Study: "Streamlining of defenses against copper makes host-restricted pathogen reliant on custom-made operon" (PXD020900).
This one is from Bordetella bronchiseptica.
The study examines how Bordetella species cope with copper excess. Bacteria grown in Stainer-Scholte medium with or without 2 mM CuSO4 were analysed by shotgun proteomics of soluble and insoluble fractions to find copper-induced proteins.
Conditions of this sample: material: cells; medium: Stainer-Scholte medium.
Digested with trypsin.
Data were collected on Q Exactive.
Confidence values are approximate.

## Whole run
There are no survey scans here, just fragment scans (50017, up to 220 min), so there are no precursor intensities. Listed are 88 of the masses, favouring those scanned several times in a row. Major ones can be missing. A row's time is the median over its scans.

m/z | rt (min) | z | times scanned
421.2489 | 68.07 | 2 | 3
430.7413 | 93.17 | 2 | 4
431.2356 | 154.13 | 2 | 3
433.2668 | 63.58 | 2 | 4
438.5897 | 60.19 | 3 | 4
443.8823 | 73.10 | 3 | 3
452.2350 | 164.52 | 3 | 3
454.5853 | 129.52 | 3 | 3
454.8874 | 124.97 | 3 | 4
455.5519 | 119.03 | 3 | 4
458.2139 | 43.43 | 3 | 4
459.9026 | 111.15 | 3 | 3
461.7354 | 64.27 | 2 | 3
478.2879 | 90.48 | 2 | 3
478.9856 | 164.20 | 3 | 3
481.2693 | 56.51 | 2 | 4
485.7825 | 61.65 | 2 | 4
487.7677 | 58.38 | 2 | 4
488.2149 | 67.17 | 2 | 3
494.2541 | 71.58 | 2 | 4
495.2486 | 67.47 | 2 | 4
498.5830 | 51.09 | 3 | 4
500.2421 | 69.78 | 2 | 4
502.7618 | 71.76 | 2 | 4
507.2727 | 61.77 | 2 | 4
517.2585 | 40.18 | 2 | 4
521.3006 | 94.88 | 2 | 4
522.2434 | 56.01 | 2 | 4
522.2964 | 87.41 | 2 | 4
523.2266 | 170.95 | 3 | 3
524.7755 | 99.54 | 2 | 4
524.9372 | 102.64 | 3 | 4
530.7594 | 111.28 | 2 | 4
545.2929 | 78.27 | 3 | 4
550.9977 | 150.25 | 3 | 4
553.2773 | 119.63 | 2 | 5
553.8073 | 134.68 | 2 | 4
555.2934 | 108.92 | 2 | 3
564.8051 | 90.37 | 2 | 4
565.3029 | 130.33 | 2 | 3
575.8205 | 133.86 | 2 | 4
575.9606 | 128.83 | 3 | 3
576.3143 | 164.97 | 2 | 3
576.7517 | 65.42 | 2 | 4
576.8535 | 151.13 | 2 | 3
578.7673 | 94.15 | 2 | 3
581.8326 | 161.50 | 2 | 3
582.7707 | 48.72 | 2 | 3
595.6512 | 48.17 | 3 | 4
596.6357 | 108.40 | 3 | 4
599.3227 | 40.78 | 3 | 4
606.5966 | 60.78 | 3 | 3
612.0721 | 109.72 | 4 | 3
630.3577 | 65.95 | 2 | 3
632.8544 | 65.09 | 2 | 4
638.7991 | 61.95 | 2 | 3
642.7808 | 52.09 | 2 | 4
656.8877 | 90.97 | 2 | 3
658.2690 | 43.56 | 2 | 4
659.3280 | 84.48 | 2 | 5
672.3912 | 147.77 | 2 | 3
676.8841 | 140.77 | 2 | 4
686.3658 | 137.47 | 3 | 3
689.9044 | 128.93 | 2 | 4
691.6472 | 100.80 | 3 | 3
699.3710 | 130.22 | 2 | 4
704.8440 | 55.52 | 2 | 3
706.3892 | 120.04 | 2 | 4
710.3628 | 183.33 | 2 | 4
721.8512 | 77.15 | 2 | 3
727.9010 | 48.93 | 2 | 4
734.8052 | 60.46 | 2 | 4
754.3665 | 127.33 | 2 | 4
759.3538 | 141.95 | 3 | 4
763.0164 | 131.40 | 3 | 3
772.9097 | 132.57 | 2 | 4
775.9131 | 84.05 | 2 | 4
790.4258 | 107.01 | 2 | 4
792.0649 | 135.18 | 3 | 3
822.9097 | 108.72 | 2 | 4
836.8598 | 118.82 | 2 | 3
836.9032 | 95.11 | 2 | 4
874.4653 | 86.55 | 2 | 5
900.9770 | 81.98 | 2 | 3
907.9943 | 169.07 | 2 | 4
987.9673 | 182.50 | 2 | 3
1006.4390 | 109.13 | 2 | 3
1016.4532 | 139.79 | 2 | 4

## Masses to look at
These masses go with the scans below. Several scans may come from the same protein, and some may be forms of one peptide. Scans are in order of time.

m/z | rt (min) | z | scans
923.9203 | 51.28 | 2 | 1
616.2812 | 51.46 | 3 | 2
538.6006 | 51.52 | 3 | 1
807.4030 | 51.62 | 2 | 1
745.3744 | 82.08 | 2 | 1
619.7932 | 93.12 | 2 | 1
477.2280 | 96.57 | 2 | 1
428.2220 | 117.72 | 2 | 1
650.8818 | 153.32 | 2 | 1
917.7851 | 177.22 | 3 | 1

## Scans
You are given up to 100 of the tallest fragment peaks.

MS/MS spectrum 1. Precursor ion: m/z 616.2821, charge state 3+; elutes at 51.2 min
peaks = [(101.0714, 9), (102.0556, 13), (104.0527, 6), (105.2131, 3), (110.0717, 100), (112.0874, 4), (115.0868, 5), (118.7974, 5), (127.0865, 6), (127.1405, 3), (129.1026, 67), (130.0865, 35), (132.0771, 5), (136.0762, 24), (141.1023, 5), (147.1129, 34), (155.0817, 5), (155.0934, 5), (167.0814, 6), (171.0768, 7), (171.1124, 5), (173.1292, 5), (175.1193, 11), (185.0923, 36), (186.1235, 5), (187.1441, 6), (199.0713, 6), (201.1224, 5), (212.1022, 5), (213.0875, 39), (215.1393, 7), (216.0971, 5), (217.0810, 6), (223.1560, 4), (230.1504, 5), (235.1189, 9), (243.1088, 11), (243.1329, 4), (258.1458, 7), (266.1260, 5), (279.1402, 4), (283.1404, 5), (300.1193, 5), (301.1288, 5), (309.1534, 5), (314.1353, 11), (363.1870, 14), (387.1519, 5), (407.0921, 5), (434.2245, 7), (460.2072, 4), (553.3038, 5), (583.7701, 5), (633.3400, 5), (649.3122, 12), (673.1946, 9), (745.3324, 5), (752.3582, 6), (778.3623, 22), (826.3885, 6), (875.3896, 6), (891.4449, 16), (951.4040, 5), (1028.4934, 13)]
Assigned peaks:
- Q immonium, 101.0714
- E immonium, 102.0556
- H immonium, 110.0717
- y1-H2O, 129.1026
- y1-NH3, 130.0865
- y1, 147.1129
- a2, 185.0923
- DT-H2O internal, 199.0713
- b2, 213.0875
- IE-CO internal, 215.1393
- SQ internal, 216.0971
- DT internal, 217.0810
- IE internal, 243.1329
- y2-H2O, 258.1458
- b3, 314.1353
- y3, 363.1870
- y4, 434.2245
- y6, 649.3122
- y7, 778.3623
- y16++, 875.3896
- y8, 891.4449
- y9, 1028.4934
Peptide call: PDTTSSTEHIESQASEK - 0.99

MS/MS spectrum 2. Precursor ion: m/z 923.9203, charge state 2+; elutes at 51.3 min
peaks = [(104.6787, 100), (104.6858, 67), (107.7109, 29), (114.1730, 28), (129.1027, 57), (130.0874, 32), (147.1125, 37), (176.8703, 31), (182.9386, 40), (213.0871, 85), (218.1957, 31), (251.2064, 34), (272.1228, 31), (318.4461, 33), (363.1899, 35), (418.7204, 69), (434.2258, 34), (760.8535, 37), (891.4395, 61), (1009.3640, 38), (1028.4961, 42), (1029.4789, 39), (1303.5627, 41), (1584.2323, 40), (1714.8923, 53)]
The same neutral mass as scan 1, in a different charge state and at about the same time. Shared peaks include scan 1's b2, y1, y3, y4, y8 and y9.
Assigned peaks:
- y1-H2O, 129.1027
- y1-NH3, 130.0874
- y1, 147.1125
- b2, 213.0871
- y3, 363.1899
- y4, 434.2258
- y8, 891.4395
- y9, 1028.4961
Peptide call: PDTTSSTEHIESQASEK - 0.90

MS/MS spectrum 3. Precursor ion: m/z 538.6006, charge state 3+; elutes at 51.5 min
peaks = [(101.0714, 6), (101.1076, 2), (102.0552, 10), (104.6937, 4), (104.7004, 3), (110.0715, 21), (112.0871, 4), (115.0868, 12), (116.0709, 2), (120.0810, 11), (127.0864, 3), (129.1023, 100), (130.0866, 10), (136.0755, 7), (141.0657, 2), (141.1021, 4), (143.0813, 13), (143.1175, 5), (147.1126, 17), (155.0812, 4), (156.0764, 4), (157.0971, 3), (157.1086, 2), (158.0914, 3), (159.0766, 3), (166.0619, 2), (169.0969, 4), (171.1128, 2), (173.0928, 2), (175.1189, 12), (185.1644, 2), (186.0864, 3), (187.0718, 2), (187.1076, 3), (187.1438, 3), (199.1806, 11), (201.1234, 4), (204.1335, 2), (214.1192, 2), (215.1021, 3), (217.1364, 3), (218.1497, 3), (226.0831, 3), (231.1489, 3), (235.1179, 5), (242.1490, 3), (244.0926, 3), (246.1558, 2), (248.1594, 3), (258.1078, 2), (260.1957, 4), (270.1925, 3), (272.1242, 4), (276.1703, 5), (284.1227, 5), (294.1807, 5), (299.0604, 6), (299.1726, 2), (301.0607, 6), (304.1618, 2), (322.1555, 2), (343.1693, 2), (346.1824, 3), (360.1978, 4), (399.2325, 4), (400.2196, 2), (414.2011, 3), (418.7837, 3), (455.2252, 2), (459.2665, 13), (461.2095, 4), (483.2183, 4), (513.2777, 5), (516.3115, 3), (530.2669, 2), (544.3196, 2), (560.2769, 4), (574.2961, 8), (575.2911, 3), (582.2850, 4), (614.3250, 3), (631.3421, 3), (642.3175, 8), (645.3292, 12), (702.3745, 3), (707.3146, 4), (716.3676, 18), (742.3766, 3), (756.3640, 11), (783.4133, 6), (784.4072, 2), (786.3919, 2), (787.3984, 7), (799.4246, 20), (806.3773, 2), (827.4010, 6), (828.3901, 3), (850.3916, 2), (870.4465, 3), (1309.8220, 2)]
Assigned peaks:
- E immonium, 102.0552
- R-NH3 immonium, 112.0871
- b2-NH3++, 127.0864
- y1-H2O, 157.1086
- y1-NH3, 158.0914
- y1, 175.1189
- AAA internal, 214.1192
- y2, 246.1558
- AAD internal, 258.1078
- b2, 270.1925
- y3-NH3, 343.1693
- y3, 360.1978
- b3, 399.2325
- b7++, 414.2011
- y4, 459.2665
- b4, 513.2777
- y5, 574.2961
- a5, 614.3250
- b5, 642.3175
- y6, 645.3292
- y7, 716.3676
- b6, 756.3640
- y8, 787.3984
- b7, 827.4010
Peptide call: RIENENAAAADVNAR - 0.90

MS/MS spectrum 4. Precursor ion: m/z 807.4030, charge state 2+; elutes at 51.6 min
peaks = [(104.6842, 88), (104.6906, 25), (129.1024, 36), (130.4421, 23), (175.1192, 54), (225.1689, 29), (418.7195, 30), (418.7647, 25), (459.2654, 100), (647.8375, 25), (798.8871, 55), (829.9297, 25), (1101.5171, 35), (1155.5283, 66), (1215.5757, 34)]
Assigned peaks:
- y1, 175.1192
- y4, 459.2654
- precursor-NH3++, 798.8871
- y11, 1101.5171
- b11, 1155.5283
- y12, 1215.5757
Peptide call: RIENENAAAADVNAR - 0.90

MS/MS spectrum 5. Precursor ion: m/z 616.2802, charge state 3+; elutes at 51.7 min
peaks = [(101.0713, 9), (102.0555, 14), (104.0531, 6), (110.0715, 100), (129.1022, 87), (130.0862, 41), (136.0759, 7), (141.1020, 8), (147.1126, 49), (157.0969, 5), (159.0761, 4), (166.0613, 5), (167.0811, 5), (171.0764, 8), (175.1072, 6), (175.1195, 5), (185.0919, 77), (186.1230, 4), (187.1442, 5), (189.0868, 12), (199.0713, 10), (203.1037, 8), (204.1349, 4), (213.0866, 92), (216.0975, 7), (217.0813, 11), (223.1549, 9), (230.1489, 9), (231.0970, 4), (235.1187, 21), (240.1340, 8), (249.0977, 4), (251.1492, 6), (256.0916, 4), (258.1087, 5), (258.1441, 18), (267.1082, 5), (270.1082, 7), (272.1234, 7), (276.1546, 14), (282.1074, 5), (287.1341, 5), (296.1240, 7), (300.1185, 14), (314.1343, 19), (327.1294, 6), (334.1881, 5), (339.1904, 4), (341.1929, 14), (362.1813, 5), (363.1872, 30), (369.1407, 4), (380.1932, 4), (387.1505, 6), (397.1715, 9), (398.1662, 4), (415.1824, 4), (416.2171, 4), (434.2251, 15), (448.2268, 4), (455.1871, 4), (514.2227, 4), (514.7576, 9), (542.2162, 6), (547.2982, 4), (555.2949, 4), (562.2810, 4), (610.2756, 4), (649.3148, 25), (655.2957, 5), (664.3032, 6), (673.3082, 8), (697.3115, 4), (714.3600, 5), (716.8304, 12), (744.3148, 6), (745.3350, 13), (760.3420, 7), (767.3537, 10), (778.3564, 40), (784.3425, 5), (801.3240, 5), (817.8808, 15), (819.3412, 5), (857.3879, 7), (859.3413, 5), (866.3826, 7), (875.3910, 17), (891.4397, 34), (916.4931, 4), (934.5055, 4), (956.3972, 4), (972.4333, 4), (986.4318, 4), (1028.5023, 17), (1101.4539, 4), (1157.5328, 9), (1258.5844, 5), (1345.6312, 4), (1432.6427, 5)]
Same precursor as scan 1. Recurring here: that scan's y1, y3, y4, y6, y7, y8, y9 and y16++.
Assigned peaks:
- Q immonium, 101.0713
- E immonium, 102.0555
- H immonium, 110.0715
- y1-H2O, 129.1022
- y1-NH3, 130.0862
- y1, 147.1126
- AS internal, 159.0761
- TS-H2O internal, 171.0764
- TT-CO internal, 175.1072
- a2, 185.0919
- TS internal, 189.0868
- DT-H2O internal, 199.0713
- TT internal, 203.1037
- b2, 213.0866
- SQ internal, 216.0975
- DT internal, 217.0813
- HI-CO internal, 223.1549
- TE internal, 231.0970
- EH-H2O internal, 249.0977
- HI internal, 251.1492
- y2-H2O, 258.1441
- EH internal, 267.1082
- y2, 276.1546
- SQA internal, 287.1341
- b3-H2O, 296.1240
- b3, 314.1343
- EHI-H2O internal, 362.1813
- y3, 363.1872
- EHI internal, 380.1932
- b4-H2O, 397.1715
- b4, 415.1824
- y4-H2O, 416.2171
- y4, 434.2251
- STEH internal, 455.1871
- y9++, 514.7576
- y5, 562.2810
- precursor-H2O+++, 610.2756
- y6, 649.3148
- y12-H2O++, 664.3032
- y12++, 673.3082
- y13++, 716.8304
- y7-H2O, 760.3420
- y14++, 767.3537
- y7, 778.3564
- b8-H2O, 801.3240
- y15++, 817.8808
- b8, 819.3412
- y16-H2O++, 866.3826
- y16++, 875.3910
- y8, 891.4397
- b9, 956.3972
- y9, 1028.5023
- y10, 1157.5328
- y11, 1258.5844
- y12, 1345.6312
- y13, 1432.6427
Peptide call: PDTTSSTEHIESQASEK - 0.99

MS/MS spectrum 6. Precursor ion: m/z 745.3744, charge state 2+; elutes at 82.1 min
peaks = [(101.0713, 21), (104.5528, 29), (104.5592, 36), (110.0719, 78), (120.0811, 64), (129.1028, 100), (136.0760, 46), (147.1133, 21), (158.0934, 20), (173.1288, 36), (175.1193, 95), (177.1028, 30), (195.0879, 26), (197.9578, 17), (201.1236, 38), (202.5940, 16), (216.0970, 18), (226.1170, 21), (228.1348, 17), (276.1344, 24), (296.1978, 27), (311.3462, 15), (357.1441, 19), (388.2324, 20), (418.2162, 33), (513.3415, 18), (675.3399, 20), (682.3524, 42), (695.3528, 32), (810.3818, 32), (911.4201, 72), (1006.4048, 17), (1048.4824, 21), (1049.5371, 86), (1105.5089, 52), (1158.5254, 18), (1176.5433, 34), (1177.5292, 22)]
Assigned peaks:
- Q immonium, 101.0713
- H immonium, 110.0719
- Y immonium, 136.0760
- y1-NH3, 158.0934
- a2, 173.1288
- y1, 175.1193
- GH internal, 195.0879
- b2, 201.1236
- SQ internal, 216.0970
- b3-H2O, 296.1978
- y6, 695.3528
- y7, 810.3818
- y8, 911.4201
- y9, 1048.4824
- y10, 1105.5089
- y11-H2O, 1158.5254
- y11, 1176.5433
Peptide call: ISIAGHTDASQYAR - 0.99

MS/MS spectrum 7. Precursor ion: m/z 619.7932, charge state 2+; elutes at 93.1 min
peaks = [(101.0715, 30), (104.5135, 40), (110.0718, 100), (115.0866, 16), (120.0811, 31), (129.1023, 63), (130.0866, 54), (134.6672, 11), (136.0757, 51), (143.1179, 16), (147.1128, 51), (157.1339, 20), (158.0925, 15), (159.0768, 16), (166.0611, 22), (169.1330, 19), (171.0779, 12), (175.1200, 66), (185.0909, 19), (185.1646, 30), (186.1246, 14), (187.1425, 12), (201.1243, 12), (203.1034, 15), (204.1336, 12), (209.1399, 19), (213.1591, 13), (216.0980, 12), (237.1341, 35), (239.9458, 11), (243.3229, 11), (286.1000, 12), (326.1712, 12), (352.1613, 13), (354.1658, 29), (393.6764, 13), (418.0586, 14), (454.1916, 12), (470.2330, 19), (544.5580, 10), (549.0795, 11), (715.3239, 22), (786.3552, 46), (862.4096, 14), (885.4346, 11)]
Assigned peaks:
- Q immonium, 101.0715
- H immonium, 110.0718
- y1-H2O, 129.1023
- y1-NH3, 130.0866
- y1, 147.1128
- y2-H2O, 186.1246
- y2, 204.1336
- a3, 326.1712
- b3, 354.1658
- y8++, 393.6764
- y4, 470.2330
- y7, 715.3239
- y8, 786.3552
- y9, 885.4346
Peptide call: [-17.0265]-QELVAGGMHEGK - 0.99

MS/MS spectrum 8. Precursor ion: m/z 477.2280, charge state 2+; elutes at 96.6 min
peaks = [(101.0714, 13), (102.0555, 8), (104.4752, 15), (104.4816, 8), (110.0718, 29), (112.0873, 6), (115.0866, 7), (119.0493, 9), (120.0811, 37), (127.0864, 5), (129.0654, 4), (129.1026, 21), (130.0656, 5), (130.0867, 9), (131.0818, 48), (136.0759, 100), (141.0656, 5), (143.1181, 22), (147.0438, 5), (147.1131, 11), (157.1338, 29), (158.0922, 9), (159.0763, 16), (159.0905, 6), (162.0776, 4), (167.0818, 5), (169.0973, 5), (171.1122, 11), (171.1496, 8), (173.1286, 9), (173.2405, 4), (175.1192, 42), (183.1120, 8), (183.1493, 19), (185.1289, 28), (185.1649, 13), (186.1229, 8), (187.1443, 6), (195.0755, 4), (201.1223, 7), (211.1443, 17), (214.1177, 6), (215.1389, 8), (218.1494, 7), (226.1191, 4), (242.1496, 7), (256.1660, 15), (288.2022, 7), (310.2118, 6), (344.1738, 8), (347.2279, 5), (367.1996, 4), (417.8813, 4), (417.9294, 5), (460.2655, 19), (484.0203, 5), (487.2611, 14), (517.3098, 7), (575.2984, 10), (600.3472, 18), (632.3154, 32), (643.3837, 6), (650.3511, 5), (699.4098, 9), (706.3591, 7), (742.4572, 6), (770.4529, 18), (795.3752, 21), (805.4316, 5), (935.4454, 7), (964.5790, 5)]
Assigned peaks:
- R-NH3 immonium, 112.0873
- a2, 131.0818
- Y immonium, 136.0759
- b2-H2O, 141.0656
- y1-NH3, 158.0922
- b2, 159.0763
- W immonium, 159.0905
- y1, 175.1192
- y2-NH3, 344.1738
- y3, 460.2655
- y4, 575.2984
- y5, 632.3154
- y6, 795.3752
Peptide call: SAYGDVWR - 0.99
Likely co-fragmented peptide: ALAVLSPQR/2 at m/z 477.79, with b2 185.1289, b3 256.1660, y4 487.2611, y5 600.3472, y6 699.4098, y7 770.4529

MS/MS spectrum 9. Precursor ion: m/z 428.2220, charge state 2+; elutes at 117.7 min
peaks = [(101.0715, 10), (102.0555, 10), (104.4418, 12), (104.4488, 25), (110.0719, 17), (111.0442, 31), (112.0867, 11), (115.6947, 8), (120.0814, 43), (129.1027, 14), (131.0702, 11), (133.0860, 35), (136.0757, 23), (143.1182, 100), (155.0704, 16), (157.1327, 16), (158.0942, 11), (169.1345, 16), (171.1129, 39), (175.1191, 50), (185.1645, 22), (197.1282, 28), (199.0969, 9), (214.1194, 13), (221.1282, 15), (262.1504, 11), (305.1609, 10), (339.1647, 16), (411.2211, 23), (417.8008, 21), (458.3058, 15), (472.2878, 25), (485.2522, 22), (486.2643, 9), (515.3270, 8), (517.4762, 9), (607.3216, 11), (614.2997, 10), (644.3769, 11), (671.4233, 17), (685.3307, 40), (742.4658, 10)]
Assigned peaks:
- E immonium, 102.0555
- R-NH3 immonium, 112.0867
- F immonium, 120.0814
- Y immonium, 136.0757
- a2, 143.1182
- y1-NH3, 158.0942
- b2, 171.1129
- y1, 175.1191
- y2-NH3, 305.1609
- y3, 485.2522
- y4, 614.2997
- y5, 685.3307
Peptide call: GIAEYFR - 0.95

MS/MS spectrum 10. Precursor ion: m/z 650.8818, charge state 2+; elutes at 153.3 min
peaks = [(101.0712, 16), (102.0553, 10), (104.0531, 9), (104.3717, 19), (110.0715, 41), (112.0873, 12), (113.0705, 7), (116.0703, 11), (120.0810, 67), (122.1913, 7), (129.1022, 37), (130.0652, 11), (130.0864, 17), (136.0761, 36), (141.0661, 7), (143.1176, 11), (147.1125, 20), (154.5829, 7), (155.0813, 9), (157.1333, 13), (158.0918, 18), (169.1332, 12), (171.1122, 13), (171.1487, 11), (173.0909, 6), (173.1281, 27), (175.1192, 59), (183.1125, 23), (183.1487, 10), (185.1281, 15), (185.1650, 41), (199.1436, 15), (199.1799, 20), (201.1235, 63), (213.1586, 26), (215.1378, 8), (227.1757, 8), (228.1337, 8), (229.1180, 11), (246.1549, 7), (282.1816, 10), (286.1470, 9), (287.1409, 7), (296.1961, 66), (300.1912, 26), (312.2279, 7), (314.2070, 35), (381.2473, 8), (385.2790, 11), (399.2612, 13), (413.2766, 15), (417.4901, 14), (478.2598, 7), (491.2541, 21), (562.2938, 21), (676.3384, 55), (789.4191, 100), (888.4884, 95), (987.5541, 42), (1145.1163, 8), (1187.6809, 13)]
Assigned peaks:
- Q immonium, 101.0712
- R-NH3 immonium, 112.0873
- y1-NH3, 158.0918
- VV-CO internal, 171.1487
- a2, 173.1281
- y1, 175.1192
- b2-H2O, 183.1125
- LV-CO internal, 185.1650
- VV internal, 199.1436
- b2, 201.1235
- LV internal, 213.1586
- LN internal, 228.1337
- SLV-H2O internal, 282.1816
- y2-NH3, 286.1470
- b3-H2O, 296.1961
- SLV internal, 300.1912
- LVV internal, 312.2279
- b3, 314.2070
- a4, 385.2790
- SLVV internal, 399.2612
- b4, 413.2766
- y4, 491.2541
- y5, 562.2938
- y6, 676.3384
- y7, 789.4191
- y8, 888.4884
- y9, 987.5541
- y11, 1187.6809
Peptide call: ISLVVLNASTQR - 0.99

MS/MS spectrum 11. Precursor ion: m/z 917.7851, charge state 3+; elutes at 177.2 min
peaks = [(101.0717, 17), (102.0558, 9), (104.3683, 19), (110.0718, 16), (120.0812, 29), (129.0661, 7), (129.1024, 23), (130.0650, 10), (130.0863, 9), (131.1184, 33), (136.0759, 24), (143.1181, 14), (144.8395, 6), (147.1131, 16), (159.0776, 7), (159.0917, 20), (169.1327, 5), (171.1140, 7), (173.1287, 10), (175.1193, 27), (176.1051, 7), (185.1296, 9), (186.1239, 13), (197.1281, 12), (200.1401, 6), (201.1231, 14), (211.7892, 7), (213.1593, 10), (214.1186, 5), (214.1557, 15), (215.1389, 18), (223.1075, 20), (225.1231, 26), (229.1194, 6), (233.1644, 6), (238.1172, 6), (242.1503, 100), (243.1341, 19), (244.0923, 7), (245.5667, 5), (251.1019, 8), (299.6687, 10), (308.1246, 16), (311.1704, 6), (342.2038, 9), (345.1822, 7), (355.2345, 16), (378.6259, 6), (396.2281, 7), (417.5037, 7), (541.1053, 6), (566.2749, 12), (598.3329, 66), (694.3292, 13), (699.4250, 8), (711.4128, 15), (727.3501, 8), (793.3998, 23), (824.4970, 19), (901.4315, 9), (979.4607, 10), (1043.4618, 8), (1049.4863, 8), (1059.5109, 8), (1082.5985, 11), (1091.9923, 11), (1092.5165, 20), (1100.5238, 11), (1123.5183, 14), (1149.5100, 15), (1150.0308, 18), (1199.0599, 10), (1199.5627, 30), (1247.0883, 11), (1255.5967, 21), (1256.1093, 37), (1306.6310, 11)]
Assigned peaks:
- Q immonium, 101.0717
- F immonium, 120.0812
- Y immonium, 136.0759
- y1, 175.1193
- a2, 214.1557
- b2-NH3, 225.1231
- b2, 242.1503
- b3, 355.2345
- y4, 566.2749
- y5, 694.3292
- y6, 793.3998
- y8, 979.4607
- y9-NH3, 1049.4863
- y19++, 1091.9923
- y10, 1123.5183
- y20++, 1149.5100
- y21++, 1199.0599
- y22-NH3++, 1247.0883
- y22++, 1255.5967
- y22++ isotope, 1256.1093
Peptide call: IQIVDNQNRPMFATGSADVQPYMR - 0.90

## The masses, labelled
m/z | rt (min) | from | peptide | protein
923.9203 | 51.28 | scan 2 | PDTTSSTEHIESQASEK | Transcriptional regulator, TetR family (A0ABR4R6N8)
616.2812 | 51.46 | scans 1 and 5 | PDTTSSTEHIESQASEK | Transcriptional regulator, TetR family (A0ABR4R6N8)
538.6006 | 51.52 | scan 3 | RIENENAAAADVNAR | motB
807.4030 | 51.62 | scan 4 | RIENENAAAADVNAR | motB
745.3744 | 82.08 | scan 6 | ISIAGHTDASQYAR | motB
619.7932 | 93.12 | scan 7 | [-17.0265]-QELVAGGMHEGK | motB
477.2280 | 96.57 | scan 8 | SAYGDVWR | Transcriptional regulator, TetR family (A0ABR4R6N8)
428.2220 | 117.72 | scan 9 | GIAEYFR | motB
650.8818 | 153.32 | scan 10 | ISLVVLNASTQR | motB
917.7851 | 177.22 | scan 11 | IQIVDNQNRPMFATGSADVQPYMR | motB

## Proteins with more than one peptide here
- Scans 1, 2, 5 and 8: 2 peptides of Transcriptional regulator, TetR family (L490_0377, A0ABR4R6N8). These scans cover residues 2-18 and 154-161 of its 226 residues.
- Scans 3, 4, 6, 7, 9, 10 and 11: 6 peptides of Chemotaxis protein MotB (motB, A0ABR4RFR7). These scans cover residues 57-63, 156-179, 196-209, 229-240 and 266-292 of its 315 residues.